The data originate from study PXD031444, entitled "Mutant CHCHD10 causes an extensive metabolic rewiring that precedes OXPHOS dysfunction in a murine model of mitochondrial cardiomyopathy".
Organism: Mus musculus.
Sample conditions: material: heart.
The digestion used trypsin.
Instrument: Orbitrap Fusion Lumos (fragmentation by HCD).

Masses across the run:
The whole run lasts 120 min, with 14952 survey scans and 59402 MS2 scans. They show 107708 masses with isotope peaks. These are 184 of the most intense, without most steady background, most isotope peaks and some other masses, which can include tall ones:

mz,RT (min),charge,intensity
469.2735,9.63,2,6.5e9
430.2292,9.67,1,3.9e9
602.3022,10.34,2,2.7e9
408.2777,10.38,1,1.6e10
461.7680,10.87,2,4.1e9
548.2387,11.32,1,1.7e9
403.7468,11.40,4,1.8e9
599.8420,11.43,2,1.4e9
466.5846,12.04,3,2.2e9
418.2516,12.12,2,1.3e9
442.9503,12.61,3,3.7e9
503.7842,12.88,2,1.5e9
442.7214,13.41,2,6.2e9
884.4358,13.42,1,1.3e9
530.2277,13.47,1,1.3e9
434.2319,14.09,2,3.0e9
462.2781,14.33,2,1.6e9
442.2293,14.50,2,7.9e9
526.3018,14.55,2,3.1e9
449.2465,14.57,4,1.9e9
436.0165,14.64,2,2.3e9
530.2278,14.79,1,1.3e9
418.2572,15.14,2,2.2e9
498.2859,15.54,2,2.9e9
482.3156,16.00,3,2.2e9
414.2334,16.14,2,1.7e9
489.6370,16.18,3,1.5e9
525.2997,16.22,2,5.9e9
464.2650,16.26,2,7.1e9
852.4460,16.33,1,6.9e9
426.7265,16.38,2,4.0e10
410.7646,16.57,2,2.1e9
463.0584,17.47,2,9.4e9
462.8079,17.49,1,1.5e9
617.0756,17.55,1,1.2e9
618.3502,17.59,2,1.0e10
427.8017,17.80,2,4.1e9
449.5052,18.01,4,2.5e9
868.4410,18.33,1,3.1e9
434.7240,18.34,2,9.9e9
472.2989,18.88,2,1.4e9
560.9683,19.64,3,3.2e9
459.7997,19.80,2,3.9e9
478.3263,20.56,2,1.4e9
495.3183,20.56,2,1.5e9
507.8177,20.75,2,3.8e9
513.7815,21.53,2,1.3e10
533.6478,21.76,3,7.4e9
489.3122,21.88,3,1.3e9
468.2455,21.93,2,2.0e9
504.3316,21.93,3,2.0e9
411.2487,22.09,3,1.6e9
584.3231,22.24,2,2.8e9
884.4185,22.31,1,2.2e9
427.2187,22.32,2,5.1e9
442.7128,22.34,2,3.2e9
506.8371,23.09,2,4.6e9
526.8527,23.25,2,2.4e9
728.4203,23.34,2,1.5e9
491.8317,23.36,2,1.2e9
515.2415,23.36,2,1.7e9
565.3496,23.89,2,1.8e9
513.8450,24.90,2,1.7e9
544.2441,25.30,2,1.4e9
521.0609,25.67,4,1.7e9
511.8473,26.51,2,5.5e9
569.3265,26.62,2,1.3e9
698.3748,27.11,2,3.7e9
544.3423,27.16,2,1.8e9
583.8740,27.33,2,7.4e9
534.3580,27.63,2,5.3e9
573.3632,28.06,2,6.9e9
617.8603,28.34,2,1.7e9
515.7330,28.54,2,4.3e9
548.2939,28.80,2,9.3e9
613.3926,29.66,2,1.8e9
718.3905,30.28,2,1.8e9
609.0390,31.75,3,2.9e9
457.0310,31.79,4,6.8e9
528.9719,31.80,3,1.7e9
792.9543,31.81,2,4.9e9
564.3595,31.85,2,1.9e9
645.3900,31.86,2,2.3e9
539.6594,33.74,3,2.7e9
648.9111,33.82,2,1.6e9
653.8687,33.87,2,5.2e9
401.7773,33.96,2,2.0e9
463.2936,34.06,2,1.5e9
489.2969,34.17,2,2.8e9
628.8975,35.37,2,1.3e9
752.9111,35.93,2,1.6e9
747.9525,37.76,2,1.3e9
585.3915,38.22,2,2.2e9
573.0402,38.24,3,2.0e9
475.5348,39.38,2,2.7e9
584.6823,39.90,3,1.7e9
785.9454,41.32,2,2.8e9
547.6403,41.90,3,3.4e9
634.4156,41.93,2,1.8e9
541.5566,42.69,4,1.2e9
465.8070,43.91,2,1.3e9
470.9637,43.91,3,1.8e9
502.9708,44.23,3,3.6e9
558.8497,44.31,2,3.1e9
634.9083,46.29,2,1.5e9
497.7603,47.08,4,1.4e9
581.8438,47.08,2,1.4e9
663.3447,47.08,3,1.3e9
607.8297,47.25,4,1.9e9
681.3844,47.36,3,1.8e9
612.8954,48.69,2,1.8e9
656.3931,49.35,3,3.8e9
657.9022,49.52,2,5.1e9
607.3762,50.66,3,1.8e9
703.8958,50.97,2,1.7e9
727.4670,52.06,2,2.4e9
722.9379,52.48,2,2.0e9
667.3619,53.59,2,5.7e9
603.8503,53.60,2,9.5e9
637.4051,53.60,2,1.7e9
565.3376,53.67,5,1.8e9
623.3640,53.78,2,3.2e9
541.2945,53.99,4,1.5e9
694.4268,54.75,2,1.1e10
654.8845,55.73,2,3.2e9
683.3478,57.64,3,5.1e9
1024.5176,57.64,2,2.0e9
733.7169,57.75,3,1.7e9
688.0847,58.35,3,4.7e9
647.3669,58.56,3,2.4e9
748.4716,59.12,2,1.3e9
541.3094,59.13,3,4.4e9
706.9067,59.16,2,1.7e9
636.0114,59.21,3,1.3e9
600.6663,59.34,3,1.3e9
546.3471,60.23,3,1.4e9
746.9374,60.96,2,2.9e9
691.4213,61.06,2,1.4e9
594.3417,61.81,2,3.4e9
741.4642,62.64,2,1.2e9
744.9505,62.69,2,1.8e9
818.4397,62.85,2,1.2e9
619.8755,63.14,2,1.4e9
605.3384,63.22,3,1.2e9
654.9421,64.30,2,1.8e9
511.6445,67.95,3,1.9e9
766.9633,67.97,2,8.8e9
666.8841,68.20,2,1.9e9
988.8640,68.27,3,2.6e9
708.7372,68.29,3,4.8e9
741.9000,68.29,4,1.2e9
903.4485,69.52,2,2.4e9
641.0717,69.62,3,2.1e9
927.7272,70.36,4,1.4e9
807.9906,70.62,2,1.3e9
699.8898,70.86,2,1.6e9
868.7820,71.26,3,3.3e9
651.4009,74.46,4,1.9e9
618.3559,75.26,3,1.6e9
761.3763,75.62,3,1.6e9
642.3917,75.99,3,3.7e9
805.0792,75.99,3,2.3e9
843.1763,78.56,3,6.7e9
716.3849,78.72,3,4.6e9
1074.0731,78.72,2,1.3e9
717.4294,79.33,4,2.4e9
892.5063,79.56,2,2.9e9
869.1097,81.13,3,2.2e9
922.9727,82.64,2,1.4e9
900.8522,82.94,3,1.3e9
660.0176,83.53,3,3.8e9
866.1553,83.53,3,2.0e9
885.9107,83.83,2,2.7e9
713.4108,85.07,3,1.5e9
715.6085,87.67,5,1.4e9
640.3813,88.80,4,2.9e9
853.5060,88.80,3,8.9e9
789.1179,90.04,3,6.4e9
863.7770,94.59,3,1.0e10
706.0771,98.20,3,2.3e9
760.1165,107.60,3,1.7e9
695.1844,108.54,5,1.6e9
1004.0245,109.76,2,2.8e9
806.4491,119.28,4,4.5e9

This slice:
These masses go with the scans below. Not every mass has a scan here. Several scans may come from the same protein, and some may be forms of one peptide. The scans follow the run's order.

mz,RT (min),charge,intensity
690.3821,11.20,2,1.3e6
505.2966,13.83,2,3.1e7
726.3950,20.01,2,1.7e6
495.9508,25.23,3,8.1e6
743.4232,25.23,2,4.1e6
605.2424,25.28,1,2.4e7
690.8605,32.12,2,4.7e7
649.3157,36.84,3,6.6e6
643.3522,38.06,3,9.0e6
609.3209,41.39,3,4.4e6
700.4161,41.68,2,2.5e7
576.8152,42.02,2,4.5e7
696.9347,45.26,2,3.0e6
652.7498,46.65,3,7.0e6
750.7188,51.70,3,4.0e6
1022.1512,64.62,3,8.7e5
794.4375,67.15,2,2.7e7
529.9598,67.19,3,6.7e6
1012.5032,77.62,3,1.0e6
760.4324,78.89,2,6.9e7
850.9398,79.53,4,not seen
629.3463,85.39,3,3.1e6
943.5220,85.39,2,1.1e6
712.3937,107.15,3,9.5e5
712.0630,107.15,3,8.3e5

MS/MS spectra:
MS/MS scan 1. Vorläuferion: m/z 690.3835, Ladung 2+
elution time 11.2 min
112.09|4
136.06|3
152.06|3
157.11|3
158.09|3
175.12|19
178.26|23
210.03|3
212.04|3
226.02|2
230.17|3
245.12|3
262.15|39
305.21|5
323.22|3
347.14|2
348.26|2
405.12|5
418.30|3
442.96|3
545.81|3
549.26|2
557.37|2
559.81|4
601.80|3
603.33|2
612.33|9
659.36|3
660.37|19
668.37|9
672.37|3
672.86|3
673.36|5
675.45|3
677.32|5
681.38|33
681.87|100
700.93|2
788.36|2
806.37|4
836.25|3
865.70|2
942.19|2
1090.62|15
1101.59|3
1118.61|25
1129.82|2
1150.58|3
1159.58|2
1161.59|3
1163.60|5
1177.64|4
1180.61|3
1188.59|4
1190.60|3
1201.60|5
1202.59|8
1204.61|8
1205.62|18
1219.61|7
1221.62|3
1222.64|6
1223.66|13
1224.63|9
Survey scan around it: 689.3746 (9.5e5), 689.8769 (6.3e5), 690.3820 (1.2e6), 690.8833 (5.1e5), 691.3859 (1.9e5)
Peaks accounted for: 112.09 -> imm(R-NH3) | 157.11 -> y1-H2O | 158.09 -> y1-NH3 | 175.12 -> y1 | 245.12 -> y2-NH3 | 262.15 -> y2 | 305.21 -> intact tag | 418.30 -> b1 | 549.26 -> y5 | 557.37 -> b2-NH3 | 559.81 -> b7++ | 603.33 -> b8++ | 675.45 -> a3 | 677.32 -> y6 | 681.38 -> p-H2O++ | 681.87 -> p-NH3++ | 788.36 -> y7-H2O | 806.37 -> y7 | 1090.62 -> a7 | 1101.59 -> b7-NH3 | 1118.61 -> b7
Leading candidate: (tmtpro)-LREQGTESR
ID confidence: confident

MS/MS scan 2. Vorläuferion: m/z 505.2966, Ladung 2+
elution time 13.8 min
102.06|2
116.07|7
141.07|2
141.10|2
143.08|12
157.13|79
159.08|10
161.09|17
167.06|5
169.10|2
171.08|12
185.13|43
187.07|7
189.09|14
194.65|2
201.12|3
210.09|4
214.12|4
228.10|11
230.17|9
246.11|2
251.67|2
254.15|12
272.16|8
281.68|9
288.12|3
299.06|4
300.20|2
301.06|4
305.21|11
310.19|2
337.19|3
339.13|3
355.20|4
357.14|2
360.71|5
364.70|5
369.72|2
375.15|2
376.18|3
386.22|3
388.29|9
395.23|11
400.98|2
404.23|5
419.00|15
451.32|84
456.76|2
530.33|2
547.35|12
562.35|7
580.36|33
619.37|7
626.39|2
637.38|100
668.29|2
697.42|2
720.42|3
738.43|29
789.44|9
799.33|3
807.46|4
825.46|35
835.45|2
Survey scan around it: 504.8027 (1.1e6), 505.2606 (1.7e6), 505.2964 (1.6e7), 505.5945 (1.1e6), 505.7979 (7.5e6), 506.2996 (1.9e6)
Peaks accounted for: 102.06 -> imm(E) | 141.07 -> int. TG-H2O | 157.13 -> a2 | 159.08 -> int. TG | 161.09 -> int. ST-CO | 171.08 -> int. ST-H2O | 185.13 -> b2 | 187.07 -> int. GE | 189.09 -> int. ST | 201.12 -> int. LS | 228.10 -> int. STG-H2O | 246.11 -> int. STG | 254.15 -> b3-H2O | 272.16 -> b3 | 288.12 -> int. TGE | 305.21 -> intact tag | 355.20 -> b4-H2O | 360.71 -> y4-H2O++ | 369.72 -> y4++ | 375.15 -> int. STGE | 404.23 -> y5-H2O++ | 451.32 -> y1 | 562.35 -> y2-H2O | 580.36 -> y2 | 619.37 -> y3-H2O | 637.38 -> y3 | 720.42 -> y4-H2O | 738.43 -> y4 | 807.46 -> y5-H2O | 825.46 -> y5
Leading candidate: ALSTGEK(tmtpro)
ID confidence: confident

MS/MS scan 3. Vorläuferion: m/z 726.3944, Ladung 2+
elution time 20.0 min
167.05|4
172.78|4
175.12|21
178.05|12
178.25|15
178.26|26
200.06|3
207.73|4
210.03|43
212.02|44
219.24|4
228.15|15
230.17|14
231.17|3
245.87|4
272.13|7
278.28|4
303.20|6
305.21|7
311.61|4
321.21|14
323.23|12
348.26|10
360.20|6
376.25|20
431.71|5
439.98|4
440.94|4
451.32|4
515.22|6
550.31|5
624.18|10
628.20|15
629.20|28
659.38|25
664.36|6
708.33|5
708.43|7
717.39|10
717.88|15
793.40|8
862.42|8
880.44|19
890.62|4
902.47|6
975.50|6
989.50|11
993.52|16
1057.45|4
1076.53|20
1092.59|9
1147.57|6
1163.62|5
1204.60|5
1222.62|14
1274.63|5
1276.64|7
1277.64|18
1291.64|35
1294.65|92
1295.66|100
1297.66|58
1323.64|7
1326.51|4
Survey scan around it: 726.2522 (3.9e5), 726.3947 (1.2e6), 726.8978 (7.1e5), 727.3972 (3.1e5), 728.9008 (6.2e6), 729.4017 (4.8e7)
Peaks accounted for: 175.12 -> y1 | 272.13 -> y2-NH3 | 305.21 -> intact tag | 348.26 -> a1 | 360.20 -> y3 | 376.25 -> b1 | 550.31 -> b3 | 659.38 -> y6 | 664.36 -> b4 | 717.39 -> p-H2O++ | 717.88 -> p-NH3++ | 793.40 -> b5 | 862.42 -> b6-H2O | 880.44 -> b6 | 902.47 -> y8 | 975.50 -> b7-H2O | 989.50 -> y9 | 993.52 -> b7 | 1076.53 -> y10 | 1092.59 -> b8 | 1163.62 -> b9
Leading candidate: (tmtpro)-ASSNESLVANR
ID confidence: confident

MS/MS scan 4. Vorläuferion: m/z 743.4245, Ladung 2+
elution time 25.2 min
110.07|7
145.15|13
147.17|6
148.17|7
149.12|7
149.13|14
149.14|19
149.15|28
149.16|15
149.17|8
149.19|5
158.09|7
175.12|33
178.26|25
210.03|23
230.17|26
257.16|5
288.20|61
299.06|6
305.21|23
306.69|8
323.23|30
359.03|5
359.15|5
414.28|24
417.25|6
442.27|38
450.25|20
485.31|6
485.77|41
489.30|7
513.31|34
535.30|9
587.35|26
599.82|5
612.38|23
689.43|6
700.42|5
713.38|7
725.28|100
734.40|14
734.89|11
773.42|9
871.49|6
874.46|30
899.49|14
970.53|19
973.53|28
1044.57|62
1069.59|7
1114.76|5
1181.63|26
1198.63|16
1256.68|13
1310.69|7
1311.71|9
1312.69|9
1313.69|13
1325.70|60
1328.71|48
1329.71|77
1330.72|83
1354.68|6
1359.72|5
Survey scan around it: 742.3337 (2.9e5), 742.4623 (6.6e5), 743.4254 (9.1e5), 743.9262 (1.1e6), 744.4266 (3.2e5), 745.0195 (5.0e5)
Peaks accounted for: 110.07 -> imm(H) | 158.09 -> y1-NH3 | 175.12 -> y1 | 288.20 -> y2 | 305.21 -> intact tag | 359.15 -> int. TGEA | 414.28 -> a1 | 417.25 -> y3 | 442.27 -> b1 | 450.25 -> b6++ | 485.31 -> a2 | 485.77 -> b7++ | 513.31 -> b2 | 535.30 -> b8++ | 587.35 -> y5 | 599.82 -> b9++ | 612.38 -> b3 | 773.42 -> y7 | 871.49 -> a6 | 874.46 -> y8 | 899.49 -> b6 | 970.53 -> b7 | 973.53 -> y9 | 1044.57 -> y10 | 1069.59 -> b8 | 1198.63 -> b9
Leading candidate: (tmtpro)-HAVTGEAVELR
ID confidence: confident

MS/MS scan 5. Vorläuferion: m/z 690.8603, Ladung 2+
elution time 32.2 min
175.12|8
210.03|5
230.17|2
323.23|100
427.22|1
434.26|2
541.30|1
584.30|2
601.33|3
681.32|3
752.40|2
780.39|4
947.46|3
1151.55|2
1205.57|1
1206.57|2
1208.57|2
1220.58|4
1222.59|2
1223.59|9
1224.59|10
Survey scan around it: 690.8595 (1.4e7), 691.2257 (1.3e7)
Peaks accounted for: 175.12 -> y1 | 434.26 -> b1 | 584.30 -> y5-NH3 | 601.33 -> y5 | 681.32 -> b3 | 752.40 -> a4 | 780.39 -> b4 | 947.46 -> y8
Leading candidate: (tmtpro)-EC(cam)SVPTLDR
ID confidence: confident

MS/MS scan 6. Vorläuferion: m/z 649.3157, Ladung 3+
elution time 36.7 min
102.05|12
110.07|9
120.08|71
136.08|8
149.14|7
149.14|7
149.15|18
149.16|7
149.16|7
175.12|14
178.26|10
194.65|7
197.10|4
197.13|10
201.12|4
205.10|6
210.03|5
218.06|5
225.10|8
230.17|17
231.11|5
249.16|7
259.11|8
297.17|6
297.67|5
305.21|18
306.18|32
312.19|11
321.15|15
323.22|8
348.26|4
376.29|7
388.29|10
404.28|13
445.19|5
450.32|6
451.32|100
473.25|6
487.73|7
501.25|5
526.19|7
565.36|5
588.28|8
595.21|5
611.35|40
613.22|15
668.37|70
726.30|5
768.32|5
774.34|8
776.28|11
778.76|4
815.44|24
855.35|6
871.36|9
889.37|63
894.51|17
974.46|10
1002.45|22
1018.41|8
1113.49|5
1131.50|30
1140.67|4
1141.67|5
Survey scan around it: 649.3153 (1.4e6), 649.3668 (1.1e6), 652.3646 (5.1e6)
Peaks accounted for: 102.05 -> imm(E) | 110.07 -> imm(H) | 120.08 -> imm(F) | 136.08 -> imm(Y) | 197.10 -> int. SH-CO | 205.10 -> int. FG | 218.06 -> int. GC(cam) | 225.10 -> int. SH | 249.16 -> a2 | 297.67 -> y2-NH3++ | 305.21 -> intact tag | 306.18 -> y2++ | 445.19 -> b8++ | 451.32 -> y1 | 473.25 -> a4 | 501.25 -> b4 | 588.28 -> b5 | 611.35 -> y2 | 668.37 -> y3 | 774.34 -> b7 | 815.44 -> y4 | 871.36 -> b8-H2O | 889.37 -> b8 | 974.46 -> a9 | 1002.45 -> b9 | 1113.49 -> b10-H2O | 1131.50 -> b10
Leading candidate: IYSHSGEDIEFGC(cam)K(tmtpro)
ID confidence: confident

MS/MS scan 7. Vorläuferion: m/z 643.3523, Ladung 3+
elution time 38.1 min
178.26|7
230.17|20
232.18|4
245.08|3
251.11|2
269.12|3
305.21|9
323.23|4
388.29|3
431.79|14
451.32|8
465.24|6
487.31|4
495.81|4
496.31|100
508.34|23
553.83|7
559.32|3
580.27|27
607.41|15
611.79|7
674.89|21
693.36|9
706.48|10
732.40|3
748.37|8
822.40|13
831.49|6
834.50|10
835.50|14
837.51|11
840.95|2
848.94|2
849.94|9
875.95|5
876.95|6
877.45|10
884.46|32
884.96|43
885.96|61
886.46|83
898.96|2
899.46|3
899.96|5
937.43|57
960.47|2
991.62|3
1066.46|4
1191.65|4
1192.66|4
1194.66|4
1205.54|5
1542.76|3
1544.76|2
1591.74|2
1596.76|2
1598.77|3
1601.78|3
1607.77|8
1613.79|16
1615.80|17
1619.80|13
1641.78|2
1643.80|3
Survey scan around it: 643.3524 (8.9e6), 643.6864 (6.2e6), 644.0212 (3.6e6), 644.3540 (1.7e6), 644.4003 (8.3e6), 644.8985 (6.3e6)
Peaks accounted for: 245.08 -> int. ED | 305.21 -> intact tag | 431.79 -> y5++ | 451.32 -> y1 | 465.24 -> b1 | 487.31 -> y6-H2O++ | 496.31 -> y6++ | 508.34 -> y2 | 553.83 -> y7++ | 580.27 -> b2 | 607.41 -> y3 | 611.79 -> b7++ | 674.89 -> y9++ | 693.36 -> b3 | 706.48 -> y4 | 732.40 -> y10++ | 822.40 -> b4 | 937.43 -> b5 | 991.62 -> y6 | 1066.46 -> b6 | 1205.54 -> b7-NH3
Leading candidate: (tmtpro)-C(cam)DLEDERVVGK(tmtpro)
ID confidence: confident

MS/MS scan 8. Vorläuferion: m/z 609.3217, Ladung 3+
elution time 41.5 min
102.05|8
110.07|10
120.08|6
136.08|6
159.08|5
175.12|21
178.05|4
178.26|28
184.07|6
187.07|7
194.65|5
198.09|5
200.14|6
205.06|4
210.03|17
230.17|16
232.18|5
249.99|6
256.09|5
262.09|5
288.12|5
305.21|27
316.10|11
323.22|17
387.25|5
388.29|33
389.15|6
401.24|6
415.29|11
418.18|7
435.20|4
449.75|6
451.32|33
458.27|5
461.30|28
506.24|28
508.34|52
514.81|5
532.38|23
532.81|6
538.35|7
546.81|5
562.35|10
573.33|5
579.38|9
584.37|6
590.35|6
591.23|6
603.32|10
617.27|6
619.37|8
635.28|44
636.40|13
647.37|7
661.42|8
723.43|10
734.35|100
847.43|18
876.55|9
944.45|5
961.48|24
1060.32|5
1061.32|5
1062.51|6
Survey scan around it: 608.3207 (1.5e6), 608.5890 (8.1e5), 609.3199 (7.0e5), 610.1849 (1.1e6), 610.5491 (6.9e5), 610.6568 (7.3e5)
Peaks accounted for: 102.05 -> imm(E) | 175.12 -> y1 | 305.21 -> intact tag | 418.18 -> y3-NH3 | 435.20 -> y3 | 506.24 -> y4 | 532.38 -> b2 | 546.81 -> b7++ | 603.32 -> p-H2O+++ | 617.27 -> y5-H2O | 619.37 -> int. K(tmtpro)EG | 635.28 -> y5 | 661.42 -> b3 | 734.35 -> y6 | 847.43 -> y7 | 944.45 -> y8-NH3 | 961.48 -> y8
Leading candidate: VK(tmtpro)EGM(ox)NIVEAMER
ID confidence: confident

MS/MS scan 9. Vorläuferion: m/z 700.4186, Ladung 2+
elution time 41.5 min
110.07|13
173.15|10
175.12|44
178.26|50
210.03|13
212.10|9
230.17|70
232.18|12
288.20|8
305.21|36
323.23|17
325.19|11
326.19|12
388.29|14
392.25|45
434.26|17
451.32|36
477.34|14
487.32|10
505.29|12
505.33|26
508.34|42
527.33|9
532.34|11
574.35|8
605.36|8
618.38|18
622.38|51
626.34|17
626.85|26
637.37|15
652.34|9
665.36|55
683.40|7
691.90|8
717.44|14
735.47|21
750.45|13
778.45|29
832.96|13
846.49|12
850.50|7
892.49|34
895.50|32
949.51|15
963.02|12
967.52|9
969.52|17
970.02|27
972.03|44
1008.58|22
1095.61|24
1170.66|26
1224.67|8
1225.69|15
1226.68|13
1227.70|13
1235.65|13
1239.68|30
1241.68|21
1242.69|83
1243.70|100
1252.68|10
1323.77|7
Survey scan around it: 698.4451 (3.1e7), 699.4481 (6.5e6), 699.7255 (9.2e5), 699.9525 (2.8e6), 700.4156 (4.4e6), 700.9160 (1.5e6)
Peaks accounted for: 305.21 -> intact tag | 392.25 -> b1 | 451.32 -> y1 | 477.34 -> a2 | 487.32 -> b2-H2O | 505.33 -> b2 | 508.34 -> y2 | 605.36 -> y3-NH3 | 622.38 -> y3 | 637.37 -> a3 | 665.36 -> b3 | 691.90 -> p-NH3++ | 735.47 -> y4 | 750.45 -> a4 | 778.45 -> b4 | 892.49 -> b5 | 895.50 -> y5 | 949.51 -> b6 | 1008.58 -> y6
Leading candidate: (tmtpro)-SIC(cam)INGK(tmtpro)
ID confidence: confident

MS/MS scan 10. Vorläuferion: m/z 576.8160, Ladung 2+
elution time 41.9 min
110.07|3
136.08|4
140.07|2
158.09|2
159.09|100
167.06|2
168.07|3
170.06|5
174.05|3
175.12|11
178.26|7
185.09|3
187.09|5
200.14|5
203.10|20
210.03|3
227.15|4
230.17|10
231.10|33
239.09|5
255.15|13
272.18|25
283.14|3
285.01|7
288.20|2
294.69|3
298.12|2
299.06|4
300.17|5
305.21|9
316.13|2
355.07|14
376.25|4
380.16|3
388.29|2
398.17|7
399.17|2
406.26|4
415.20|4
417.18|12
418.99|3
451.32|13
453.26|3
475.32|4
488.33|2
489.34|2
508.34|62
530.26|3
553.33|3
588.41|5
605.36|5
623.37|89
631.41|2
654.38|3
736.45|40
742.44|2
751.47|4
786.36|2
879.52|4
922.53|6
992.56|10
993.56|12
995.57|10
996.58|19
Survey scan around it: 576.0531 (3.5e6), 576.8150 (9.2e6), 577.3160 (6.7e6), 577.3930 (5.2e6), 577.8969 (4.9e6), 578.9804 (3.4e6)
Peaks accounted for: 159.09 -> imm(W) | 203.10 -> a2 | 231.10 -> b2 | 272.18 -> int. WL-CO | 298.12 -> int. EW-H2O | 300.17 -> int. WL | 305.21 -> intact tag | 316.13 -> int. EW | 399.17 -> b3-H2O | 415.20 -> int. WLD | 417.18 -> b3 | 451.32 -> y1 | 453.26 -> y5-NH3++ | 508.34 -> y2 | 530.26 -> b4 | 605.36 -> y3-H2O | 623.37 -> y3 | 736.45 -> y4 | 922.53 -> y5
Leading candidate: TEWLDGK(tmtpro)
ID confidence: fairly confident

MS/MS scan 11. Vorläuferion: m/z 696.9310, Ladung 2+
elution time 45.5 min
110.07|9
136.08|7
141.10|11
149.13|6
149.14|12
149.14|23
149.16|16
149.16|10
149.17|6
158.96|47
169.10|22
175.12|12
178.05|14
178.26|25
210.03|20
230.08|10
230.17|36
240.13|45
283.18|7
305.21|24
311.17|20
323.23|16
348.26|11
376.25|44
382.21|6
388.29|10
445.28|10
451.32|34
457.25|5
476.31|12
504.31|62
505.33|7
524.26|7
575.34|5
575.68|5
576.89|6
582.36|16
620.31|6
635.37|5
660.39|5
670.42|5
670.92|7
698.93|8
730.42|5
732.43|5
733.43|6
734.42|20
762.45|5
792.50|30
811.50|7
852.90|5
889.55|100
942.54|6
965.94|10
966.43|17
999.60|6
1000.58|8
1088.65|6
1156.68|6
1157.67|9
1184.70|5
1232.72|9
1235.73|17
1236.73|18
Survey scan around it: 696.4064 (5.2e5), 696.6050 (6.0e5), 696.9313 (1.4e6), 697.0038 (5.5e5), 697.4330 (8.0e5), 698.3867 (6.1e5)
Peaks accounted for: 305.21 -> intact tag | 348.26 -> a1 | 376.25 -> b1 | 445.28 -> y5++ | 451.32 -> y1 | 476.31 -> a2 | 504.31 -> b2 | 582.36 -> y2 | 792.50 -> y4 | 811.50 -> b5 | 889.55 -> y5 | 942.54 -> b6 | 1000.58 -> y6-NH3
Leading candidate: (tmtpro)-AQPPLMK(tmtpro)
ID confidence: confident

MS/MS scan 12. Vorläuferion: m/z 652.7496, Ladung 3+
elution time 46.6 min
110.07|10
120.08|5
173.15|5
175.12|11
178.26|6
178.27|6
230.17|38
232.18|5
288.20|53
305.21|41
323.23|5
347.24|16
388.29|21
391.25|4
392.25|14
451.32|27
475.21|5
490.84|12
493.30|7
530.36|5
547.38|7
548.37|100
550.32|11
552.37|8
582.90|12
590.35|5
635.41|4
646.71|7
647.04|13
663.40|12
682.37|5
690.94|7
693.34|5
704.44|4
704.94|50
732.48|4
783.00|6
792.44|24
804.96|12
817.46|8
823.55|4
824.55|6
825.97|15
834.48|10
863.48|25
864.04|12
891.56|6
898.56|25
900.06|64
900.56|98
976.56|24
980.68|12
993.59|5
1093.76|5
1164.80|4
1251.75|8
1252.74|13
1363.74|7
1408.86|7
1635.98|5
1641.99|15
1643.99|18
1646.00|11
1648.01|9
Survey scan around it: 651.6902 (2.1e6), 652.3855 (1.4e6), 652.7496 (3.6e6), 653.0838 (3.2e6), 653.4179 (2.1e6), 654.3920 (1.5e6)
Peaks accounted for: 305.21 -> intact tag | 392.25 -> b1 | 451.32 -> y1 | 490.84 -> y3++ | 493.30 -> b2 | 530.36 -> y2-H2O | 547.38 -> y4++ | 548.37 -> y2 | 550.32 -> b3 | 582.90 -> y5++ | 635.41 -> a4 | 663.40 -> b4 | 704.94 -> b8++ | 732.48 -> y8++ | 783.00 -> y9++ | 792.44 -> b5 | 863.48 -> b6 | 976.56 -> b7 | 980.68 -> y3 | 1093.76 -> y4 | 1164.80 -> y5 | 1408.86 -> b8
Leading candidate: (tmtpro)-STGIEAIK(tmtpro)PK(tmtpro)
ID confidence: confident

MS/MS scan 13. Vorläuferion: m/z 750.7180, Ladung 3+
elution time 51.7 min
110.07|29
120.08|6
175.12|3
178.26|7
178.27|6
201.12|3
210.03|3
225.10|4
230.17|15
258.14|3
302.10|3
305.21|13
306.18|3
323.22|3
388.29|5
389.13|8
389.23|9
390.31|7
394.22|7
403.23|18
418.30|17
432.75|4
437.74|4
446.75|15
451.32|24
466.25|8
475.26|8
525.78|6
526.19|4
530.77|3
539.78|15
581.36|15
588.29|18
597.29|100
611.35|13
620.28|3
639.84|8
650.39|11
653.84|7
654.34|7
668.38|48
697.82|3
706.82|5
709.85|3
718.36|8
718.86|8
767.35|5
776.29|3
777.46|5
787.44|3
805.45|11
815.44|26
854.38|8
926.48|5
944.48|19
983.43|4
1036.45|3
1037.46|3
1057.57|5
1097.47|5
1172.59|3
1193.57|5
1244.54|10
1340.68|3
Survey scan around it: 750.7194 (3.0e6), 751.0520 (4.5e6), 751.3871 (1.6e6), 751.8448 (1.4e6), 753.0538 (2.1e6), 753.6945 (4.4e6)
Against scan 6, this peptide measures about 304.21 Da heavier. Recurring here: scan 6's y1, y2, y2++ and y4. Moved by the same mass, divided by the ion's charge: that scan's b4 to 805.45, b8 to 1193.57, b8++ to 597.29.
Peaks accounted for: 110.07 -> imm(H) | 120.08 -> imm(F) | 225.10 -> int. SH | 302.10 -> int. GED | 305.21 -> intact tag | 306.18 -> y2++ | 389.13 -> int. SGED | 390.31 -> a1 | 394.22 -> b4-H2O++ | 403.23 -> b4++ | 418.30 -> b1 | 437.74 -> b5-H2O++ | 446.75 -> b5++ | 451.32 -> y1 | 466.25 -> b6-H2O++ | 475.26 -> b6++ | 530.77 -> b7-H2O++ | 539.78 -> b7++ | 581.36 -> b2 | 588.29 -> b8-H2O++ | 597.29 -> b8++ | 611.35 -> y2 | 650.39 -> b3-H2O | 653.84 -> b9++ | 654.34 -> b9++ isotope | 718.36 -> b10++ | 718.86 -> b10++ isotope | 777.46 -> a4 | 787.44 -> b4-H2O | 805.45 -> b4 | 815.44 -> y4 | 926.48 -> y5-H2O | 944.48 -> y5 | 1057.57 -> y6 | 1172.59 -> y7 | 1193.57 -> b8
Leading candidate: (tmtpro)-IYSHSGEDIEFGC(cam)K(tmtpro)
ID confidence: confident

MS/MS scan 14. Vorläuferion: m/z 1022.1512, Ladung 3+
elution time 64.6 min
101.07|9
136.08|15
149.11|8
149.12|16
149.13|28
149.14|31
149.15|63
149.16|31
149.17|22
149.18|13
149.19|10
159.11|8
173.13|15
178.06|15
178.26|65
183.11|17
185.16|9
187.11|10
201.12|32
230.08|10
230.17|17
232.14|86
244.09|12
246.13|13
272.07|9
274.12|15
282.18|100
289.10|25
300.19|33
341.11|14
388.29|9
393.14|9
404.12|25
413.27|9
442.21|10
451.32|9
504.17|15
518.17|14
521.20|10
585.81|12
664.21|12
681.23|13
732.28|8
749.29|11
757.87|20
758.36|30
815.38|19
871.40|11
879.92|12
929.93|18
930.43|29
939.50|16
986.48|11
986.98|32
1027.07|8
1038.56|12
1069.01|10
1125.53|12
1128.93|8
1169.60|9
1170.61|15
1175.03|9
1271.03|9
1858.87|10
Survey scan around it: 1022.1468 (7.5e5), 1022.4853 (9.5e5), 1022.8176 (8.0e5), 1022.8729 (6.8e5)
Peaks accounted for: 101.07 -> imm(Q) | 136.08 -> imm(Y) | 173.13 -> a2 | 183.11 -> b2-H2O | 201.12 -> b2 | 232.14 -> y2 | 282.18 -> b3-H2O | 300.19 -> b3 | 393.14 -> int. DNY | 404.12 -> int. C(cam)QD | 413.27 -> b4 | 518.17 -> int. C(cam)QDN | 521.20 -> int. QDNY | 757.87 -> y10++ | 758.36 -> y10++ isotope | 815.38 -> y11++ | 929.93 -> y13++ | 930.43 -> b8 | 939.50 -> y5 | 986.48 -> y14++ | 1038.56 -> y6 | 1169.60 -> y7 | 1858.87 -> y13
Leading candidate: LSVLC(cam)QDNYLTQDSEEMVC(cam)K(tmtpro)DGR
ID confidence: confident

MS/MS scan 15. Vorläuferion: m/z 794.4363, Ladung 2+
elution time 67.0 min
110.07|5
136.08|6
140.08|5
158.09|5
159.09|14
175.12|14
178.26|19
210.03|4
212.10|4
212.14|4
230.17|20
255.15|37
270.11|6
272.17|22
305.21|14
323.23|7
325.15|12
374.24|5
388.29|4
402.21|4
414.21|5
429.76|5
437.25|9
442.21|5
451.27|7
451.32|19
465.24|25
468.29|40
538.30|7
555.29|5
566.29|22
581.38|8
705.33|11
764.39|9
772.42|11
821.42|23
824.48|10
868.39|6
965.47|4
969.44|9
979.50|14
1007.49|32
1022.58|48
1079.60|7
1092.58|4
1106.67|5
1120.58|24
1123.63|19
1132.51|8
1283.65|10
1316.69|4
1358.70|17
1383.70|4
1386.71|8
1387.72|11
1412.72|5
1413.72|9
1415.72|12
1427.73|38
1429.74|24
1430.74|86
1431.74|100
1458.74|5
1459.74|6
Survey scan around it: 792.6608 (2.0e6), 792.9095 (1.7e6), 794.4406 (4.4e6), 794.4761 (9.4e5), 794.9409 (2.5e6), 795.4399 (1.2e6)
Peaks accounted for: 158.09 -> y1-NH3 | 159.09 -> imm(W) | 175.12 -> y1 | 255.15 -> y2-NH3 | 272.17 -> y2 | 305.21 -> intact tag | 437.25 -> a1 | 442.21 -> int. PTGW | 451.27 -> y4-NH3 | 465.24 -> b1 | 468.29 -> y4 | 538.30 -> a2 | 555.29 -> int. PTGWI | 566.29 -> b2 | 581.38 -> y5 | 764.39 -> b4 | 821.42 -> b5 | 824.48 -> y7 | 979.50 -> a6 | 1007.49 -> b6 | 1022.58 -> y9 | 1092.58 -> a7 | 1120.58 -> b7 | 1123.63 -> y10 | 1316.69 -> b9
Leading candidate: (tmtpro)-C(cam)TPTGWIPVPR
ID confidence: confident

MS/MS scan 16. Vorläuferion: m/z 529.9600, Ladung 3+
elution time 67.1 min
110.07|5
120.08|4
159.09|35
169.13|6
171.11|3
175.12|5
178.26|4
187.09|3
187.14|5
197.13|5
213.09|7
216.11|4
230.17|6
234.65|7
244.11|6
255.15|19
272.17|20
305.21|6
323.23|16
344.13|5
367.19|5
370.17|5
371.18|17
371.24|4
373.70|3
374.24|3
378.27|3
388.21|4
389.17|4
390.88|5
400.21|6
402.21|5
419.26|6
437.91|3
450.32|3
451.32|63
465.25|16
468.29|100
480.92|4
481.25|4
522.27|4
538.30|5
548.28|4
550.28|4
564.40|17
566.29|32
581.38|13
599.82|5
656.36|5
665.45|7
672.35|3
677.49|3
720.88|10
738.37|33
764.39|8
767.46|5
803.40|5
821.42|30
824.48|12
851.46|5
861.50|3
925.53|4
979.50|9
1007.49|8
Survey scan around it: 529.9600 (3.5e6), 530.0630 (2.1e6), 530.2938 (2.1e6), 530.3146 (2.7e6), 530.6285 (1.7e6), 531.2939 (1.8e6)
Same neutral mass as scan 15, in a different charge state and at about the same time. Recurring here: that scan's b4, b5, b6, y1, y2, y4, y5 and y7.
Peaks accounted for: 159.09 -> imm(W) | 169.13 -> int. PV-CO | 175.12 -> y1 | 197.13 -> int. PV | 216.11 -> int. GW-CO | 234.65 -> y4++ | 244.11 -> int. GW | 255.15 -> y2-NH3 | 272.17 -> y2 | 305.21 -> intact tag | 371.24 -> y3 | 465.25 -> b1 | 468.29 -> y4 | 538.30 -> a2 | 548.28 -> b2-H2O | 566.29 -> b2 | 581.38 -> y5 | 764.39 -> b4 | 767.46 -> y6 | 803.40 -> b5-H2O | 821.42 -> b5 | 824.48 -> y7 | 925.53 -> y8 | 979.50 -> a6 | 1007.49 -> b6
Leading candidate: (tmtpro)-C(cam)TPTGWIPVPR
ID confidence: confident

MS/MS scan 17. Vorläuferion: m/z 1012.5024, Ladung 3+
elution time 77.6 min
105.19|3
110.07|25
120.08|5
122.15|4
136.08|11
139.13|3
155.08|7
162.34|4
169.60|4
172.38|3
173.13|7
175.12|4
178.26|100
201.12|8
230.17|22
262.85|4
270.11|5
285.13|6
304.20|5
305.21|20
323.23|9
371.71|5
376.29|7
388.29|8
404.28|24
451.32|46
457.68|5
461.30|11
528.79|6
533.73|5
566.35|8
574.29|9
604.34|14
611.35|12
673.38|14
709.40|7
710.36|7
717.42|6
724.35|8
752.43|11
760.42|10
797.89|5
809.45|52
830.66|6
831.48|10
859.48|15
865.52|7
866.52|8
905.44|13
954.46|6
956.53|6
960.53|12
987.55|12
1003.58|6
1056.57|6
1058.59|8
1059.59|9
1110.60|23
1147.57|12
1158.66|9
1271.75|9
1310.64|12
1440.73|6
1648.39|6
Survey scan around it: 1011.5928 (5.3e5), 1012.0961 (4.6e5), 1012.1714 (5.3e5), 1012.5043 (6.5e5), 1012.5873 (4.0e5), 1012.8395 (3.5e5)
Peaks accounted for: 110.07 -> imm(H) | 120.08 -> imm(F) | 136.08 -> imm(Y) | 155.08 -> int. GP | 270.11 -> int. GPD | 285.13 -> int. HF | 305.21 -> intact tag | 376.29 -> a1 | 404.28 -> b1 | 451.32 -> y1 | 461.30 -> b2 | 611.35 -> y2 | 673.38 -> b4 | 724.35 -> b10++ | 760.42 -> b5 | 797.89 -> b11++ | 809.45 -> y4 | 859.48 -> b6 | 956.53 -> y5 | 987.55 -> b7 | 1110.60 -> y7 | 1147.57 -> b8 | 1310.64 -> b9 | 1440.73 -> y10
Leading candidate: (tmtpro)-VGPDSVQC(cam)YHFGWSPGFPTC(cam)K(tmtpro) with an M+1 precursor
ID confidence: confident

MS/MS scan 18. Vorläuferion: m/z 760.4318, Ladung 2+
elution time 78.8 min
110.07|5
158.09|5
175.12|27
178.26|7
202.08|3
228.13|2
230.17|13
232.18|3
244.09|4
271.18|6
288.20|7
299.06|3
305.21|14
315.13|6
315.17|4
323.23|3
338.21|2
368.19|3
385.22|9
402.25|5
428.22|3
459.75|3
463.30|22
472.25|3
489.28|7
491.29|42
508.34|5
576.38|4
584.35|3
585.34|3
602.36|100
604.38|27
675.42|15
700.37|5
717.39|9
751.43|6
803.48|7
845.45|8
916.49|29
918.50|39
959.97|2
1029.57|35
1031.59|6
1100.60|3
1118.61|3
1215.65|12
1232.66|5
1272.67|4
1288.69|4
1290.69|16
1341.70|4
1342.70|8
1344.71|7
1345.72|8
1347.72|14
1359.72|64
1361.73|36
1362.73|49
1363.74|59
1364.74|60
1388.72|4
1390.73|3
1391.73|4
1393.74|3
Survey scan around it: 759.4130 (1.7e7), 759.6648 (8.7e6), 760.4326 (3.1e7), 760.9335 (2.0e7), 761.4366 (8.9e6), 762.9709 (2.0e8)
Peaks accounted for: 158.09 -> y1-NH3 | 175.12 -> y1 | 202.08 -> int. SN | 228.13 -> int. NL | 244.09 -> int. QD | 271.18 -> y2-NH3 | 288.20 -> y2 | 305.21 -> intact tag | 315.13 -> int. AQD | 315.17 -> int. LSN | 385.22 -> y3-NH3 | 402.25 -> y3 | 428.22 -> int. IAQD | 463.30 -> a1 | 472.25 -> y4-NH3 | 489.28 -> y4 | 491.29 -> b1 | 576.38 -> a2 | 584.35 -> y5-H2O | 585.34 -> y5-NH3 | 602.36 -> y5 | 604.38 -> b2 | 675.42 -> b3 | 700.37 -> y6-NH3 | 717.39 -> y6 | 751.43 -> p-H2O++ | 803.48 -> b4 | 845.45 -> y7 | 916.49 -> y8 | 918.50 -> b5 | 1029.57 -> y9 | 1031.59 -> b6 | 1100.60 -> b7-H2O | 1118.61 -> b7 | 1232.66 -> b8
Leading candidate: (tmtpro)-WIAQDLSNLR
ID confidence: confident

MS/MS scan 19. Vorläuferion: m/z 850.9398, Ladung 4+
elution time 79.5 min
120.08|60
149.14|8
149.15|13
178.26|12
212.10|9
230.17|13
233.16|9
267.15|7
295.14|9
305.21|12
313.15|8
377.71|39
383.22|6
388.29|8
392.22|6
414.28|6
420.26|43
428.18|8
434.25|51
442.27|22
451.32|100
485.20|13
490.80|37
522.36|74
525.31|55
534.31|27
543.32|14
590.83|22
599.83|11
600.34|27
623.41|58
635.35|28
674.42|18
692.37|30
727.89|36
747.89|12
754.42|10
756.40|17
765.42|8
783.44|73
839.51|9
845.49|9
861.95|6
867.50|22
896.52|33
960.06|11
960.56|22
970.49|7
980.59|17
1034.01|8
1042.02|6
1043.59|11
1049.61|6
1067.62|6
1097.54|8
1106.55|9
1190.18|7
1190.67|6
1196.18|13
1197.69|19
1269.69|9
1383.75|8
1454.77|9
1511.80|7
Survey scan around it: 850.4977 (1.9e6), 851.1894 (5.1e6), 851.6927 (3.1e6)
Peaks accounted for: 120.08 -> imm(F) | 212.10 -> int. PN | 267.15 -> int. FF-CO | 295.14 -> int. FF | 305.21 -> intact tag | 313.15 -> int. PNT | 377.71 -> b5++ | 383.22 -> y4-H2O++ | 392.22 -> y4++ | 414.28 -> a1 | 428.18 -> int. PNTN(deam) | 434.25 -> b6++ | 442.27 -> b1 | 451.32 -> y1 | 485.20 -> int. PNTN(deam)G | 490.80 -> b7++ | 522.36 -> y2 | 525.31 -> b2-H2O | 534.31 -> b8++ | 543.32 -> b2 | 590.83 -> b9-H2O++ | 599.83 -> b9++ | 600.34 -> b3 | 623.41 -> y3 | 635.35 -> b10++ | 692.37 -> b11++ | 727.89 -> b12++ | 747.89 -> b13-NH3++ | 754.42 -> b5 | 756.40 -> b13++ | 765.42 -> y4-H2O | 783.44 -> y4 | 839.51 -> a6 | 861.95 -> b15++ | 867.50 -> b6 | 896.52 -> y5 | 980.59 -> b7 | 1042.02 -> b19++ | 1043.59 -> y6 | 1049.61 -> b8-H2O | 1067.62 -> b8 | 1097.54 -> b20-NH3++ | 1190.67 -> y7 | 1269.69 -> b10 | 1383.75 -> b11 | 1454.77 -> b12 | 1511.80 -> b13
Leading candidate: (tmtpro)-HTGPGILSMANAGPNTN(deam)GSQFFIC(cam)TAK(tmtpro)
ID confidence: fairly confident

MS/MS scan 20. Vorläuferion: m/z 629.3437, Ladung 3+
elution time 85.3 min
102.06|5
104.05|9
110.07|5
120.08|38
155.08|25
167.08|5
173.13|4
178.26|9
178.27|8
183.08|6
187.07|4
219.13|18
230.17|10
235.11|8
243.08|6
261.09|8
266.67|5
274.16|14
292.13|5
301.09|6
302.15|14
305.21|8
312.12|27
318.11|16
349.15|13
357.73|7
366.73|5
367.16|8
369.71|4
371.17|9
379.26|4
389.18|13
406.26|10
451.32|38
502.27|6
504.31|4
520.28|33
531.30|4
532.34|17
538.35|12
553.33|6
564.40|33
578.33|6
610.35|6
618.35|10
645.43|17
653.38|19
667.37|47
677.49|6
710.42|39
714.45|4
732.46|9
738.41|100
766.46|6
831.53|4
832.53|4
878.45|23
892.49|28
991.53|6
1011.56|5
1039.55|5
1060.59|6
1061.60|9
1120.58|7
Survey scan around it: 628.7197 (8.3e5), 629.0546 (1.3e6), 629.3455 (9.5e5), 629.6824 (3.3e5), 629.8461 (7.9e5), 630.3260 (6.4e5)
Peaks accounted for: 102.06 -> imm(E) | 305.21 -> intact tag | 451.32 -> y1 | 538.35 -> y2 | 578.33 -> b2 | 653.38 -> y3 | 766.46 -> y4 | 878.45 -> b5 | 991.53 -> b6 | 1120.58 -> b7
Leading candidate: (tmtpro)-SWWGGLEIDSK(tmtpro)
ID confidence: fairly confident

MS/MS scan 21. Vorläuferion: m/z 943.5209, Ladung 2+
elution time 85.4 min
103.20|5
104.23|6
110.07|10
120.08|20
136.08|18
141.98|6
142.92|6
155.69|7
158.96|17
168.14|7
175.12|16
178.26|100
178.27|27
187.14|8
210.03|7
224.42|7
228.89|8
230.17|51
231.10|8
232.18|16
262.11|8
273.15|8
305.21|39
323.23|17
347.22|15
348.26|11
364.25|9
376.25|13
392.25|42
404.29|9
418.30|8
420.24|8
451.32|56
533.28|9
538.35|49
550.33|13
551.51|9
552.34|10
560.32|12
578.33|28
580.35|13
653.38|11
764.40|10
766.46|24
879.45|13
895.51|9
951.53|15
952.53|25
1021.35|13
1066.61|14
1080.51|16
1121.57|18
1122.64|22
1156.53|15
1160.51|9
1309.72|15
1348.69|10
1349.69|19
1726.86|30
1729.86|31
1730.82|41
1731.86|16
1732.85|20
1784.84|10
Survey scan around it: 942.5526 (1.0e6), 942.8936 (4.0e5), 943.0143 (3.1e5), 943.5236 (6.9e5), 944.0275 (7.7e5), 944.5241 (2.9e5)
The same neutral mass as scan 20, at another charge and at about the same time. Shared peaks include that scan's b2, y1, y2, y3 and y4.
Peaks accounted for: 305.21 -> intact tag | 364.25 -> a1 | 392.25 -> b1 | 451.32 -> y1 | 538.35 -> y2 | 550.33 -> a2 | 560.32 -> b2-H2O | 578.33 -> b2 | 653.38 -> y3 | 764.40 -> b3 | 766.46 -> y4 | 895.51 -> y5 | 1122.64 -> y8 | 1348.69 -> b9
Leading candidate: (tmtpro)-SWWGGLEIDSK(tmtpro)
ID confidence: confident

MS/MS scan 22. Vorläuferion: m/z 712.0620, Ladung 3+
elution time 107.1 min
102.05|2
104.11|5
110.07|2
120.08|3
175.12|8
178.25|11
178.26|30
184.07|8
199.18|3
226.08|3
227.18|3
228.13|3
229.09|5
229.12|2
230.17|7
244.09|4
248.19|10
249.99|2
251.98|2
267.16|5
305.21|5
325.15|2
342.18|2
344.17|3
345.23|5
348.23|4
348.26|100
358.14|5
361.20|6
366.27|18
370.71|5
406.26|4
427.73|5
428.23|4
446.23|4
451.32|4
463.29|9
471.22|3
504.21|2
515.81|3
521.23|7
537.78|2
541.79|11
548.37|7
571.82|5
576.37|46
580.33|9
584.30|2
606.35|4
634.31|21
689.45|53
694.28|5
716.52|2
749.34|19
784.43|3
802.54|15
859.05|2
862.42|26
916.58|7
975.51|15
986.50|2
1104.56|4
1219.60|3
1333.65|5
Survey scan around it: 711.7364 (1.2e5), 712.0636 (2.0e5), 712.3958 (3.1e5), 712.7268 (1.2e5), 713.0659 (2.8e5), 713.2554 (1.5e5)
Peaks accounted for: 102.05 -> imm(E) | 175.12 -> y1 | 199.18 -> int. IL-CO | 226.08 -> int. NE-H2O | 227.18 -> int. IL | 228.13 -> int. LN | 229.09 -> int. NN | 229.12 -> int. LD | 244.09 -> int. NE | 305.21 -> intact tag | 342.18 -> int. LNN | 344.17 -> y2-NH3 | 358.14 -> int. NNE | 361.20 -> y2 | 406.26 -> b1 | 463.29 -> b2 | 471.22 -> int. LNNE | 504.21 -> y3-NH3 | 521.23 -> y3 | 548.37 -> a3 | 576.37 -> b3 | 634.31 -> y4 | 689.45 -> b4 | 749.34 -> y5 | 802.54 -> b5 | 862.42 -> y6 | 916.58 -> b6 | 975.51 -> y7 | 1104.56 -> y8
Leading candidate: (tmtpro)-TGILLNNELLDLC(cam)WR
ID confidence: confident

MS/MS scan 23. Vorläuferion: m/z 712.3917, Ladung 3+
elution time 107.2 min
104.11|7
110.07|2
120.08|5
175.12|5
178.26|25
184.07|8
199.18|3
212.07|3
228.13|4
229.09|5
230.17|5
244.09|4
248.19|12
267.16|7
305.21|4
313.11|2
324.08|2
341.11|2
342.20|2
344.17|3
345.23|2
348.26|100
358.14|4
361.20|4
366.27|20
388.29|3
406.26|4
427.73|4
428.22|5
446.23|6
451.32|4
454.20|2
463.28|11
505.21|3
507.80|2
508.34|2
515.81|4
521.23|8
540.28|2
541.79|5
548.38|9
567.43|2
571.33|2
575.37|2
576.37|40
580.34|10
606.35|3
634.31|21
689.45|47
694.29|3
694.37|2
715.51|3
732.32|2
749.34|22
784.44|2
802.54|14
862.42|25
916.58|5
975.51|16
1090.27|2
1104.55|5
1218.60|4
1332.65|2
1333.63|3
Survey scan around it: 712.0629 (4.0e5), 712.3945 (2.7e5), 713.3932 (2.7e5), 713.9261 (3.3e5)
Peaks accounted for: 175.12 -> y1 | 228.13 -> int. LN | 229.09 -> int. NN | 244.09 -> int. NE | 305.21 -> intact tag | 342.20 -> int. LLD | 344.17 -> y2-NH3 | 358.14 -> int. NNE | 361.20 -> y2 | 406.26 -> b1 | 463.28 -> b2 | 521.23 -> y3 | 548.38 -> a3 | 576.37 -> b3 | 634.31 -> y4 | 689.45 -> b4 | 732.32 -> y5-NH3 | 749.34 -> y5 | 802.54 -> b5 | 862.42 -> y6 | 916.58 -> b6 | 975.51 -> y7 | 1104.55 -> y8 | 1218.60 -> y9 | 1332.65 -> y10
Leading candidate: (tmtpro)-TGILLNNELLDLC(cam)WR with an M+1 precursor
ID confidence: confident

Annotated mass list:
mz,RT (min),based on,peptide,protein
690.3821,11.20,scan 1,(tmtpro)-LREQGTESR,Tmpo
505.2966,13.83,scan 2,ALSTGEK(tmtpro),Ppia
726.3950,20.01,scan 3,(tmtpro)-ASSNESLVANR,Tmpo
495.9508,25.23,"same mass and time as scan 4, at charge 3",(tmtpro)-HAVTGEAVELR,Prxl2b
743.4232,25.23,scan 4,(tmtpro)-HAVTGEAVELR,Prxl2b
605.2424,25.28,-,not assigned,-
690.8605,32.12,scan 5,(tmtpro)-EC(cam)SVPTLDR,Cfh
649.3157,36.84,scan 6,IYSHSGEDIEFGC(cam)K(tmtpro),Cfh
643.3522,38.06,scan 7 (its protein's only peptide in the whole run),(tmtpro)-C(cam)DLEDERVVGK(tmtpro),Rap1a (or a close relative) (rests on one peptide)
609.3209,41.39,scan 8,VK(tmtpro)EGM(ox)NIVEAMER,Ppia
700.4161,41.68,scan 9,(tmtpro)-SIC(cam)INGK(tmtpro),Cfh
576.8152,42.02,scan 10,TEWLDGK(tmtpro),Ppia
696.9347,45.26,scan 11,(tmtpro)-AQPPLMK(tmtpro),Actr10
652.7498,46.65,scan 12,(tmtpro)-STGIEAIK(tmtpro)PK(tmtpro),Cfh
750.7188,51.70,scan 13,(tmtpro)-IYSHSGEDIEFGC(cam)K(tmtpro),Cfh
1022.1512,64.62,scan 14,LSVLC(cam)QDNYLTQDSEEMVC(cam)K(tmtpro)DGR,Cfh
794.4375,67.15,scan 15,(tmtpro)-C(cam)TPTGWIPVPR,Cfh
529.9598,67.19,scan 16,(tmtpro)-C(cam)TPTGWIPVPR,Cfh
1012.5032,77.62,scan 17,(tmtpro)-VGPDSVQC(cam)YHFGWSPGFPTC(cam)K(tmtpro) with an M+1 precursor,Cfh
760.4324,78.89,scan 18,(tmtpro)-WIAQDLSNLR,Prxl2b
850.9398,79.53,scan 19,(tmtpro)-HTGPGILSMANAGPNTN(deam)GSQFFIC(cam)TAK(tmtpro),Ppia
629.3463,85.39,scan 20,(tmtpro)-SWWGGLEIDSK(tmtpro),Prune2
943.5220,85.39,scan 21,(tmtpro)-SWWGGLEIDSK(tmtpro),Prune2
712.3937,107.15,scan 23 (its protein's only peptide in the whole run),(tmtpro)-TGILLNNELLDLC(cam)WR with an M+1 precursor,Ggt5 (rests on one peptide)
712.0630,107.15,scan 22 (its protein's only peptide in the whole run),(tmtpro)-TGILLNNELLDLC(cam)WR,Ggt5 (rests on one peptide)

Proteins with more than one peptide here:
- Scans 1 and 3: 2 peptides of Lamina-associated polypeptide 2, isoforms beta/delta/epsilon/gamma (Tmpo, Q61029). These scans cover residues 148-156 and 286-296 of its 452 residues.
- Scans 2, 8, 10 and 19: 4 peptides of Peptidyl-prolyl cis-trans isomerase A (Ppia, P17742). These scans cover residues 38-44, 92-125 and 132-144 of its 164 residues.
- Scans 4 and 18: 2 peptides of Prostamide/prostaglandin F synthase (Prxl2b, Q9DB60). These scans cover residues 16-26 and 49-58 of its 201 residues.
- Scans 5, 6, 9, 12, 13, 14, 15, 16 and 17: 7 peptides of Complement factor H (Cfh, P06909). These scans cover residues 309-319, 568-576, 603-623, 757-766, 789-795, 832-854 and 1194-1207 of its 1234 residues.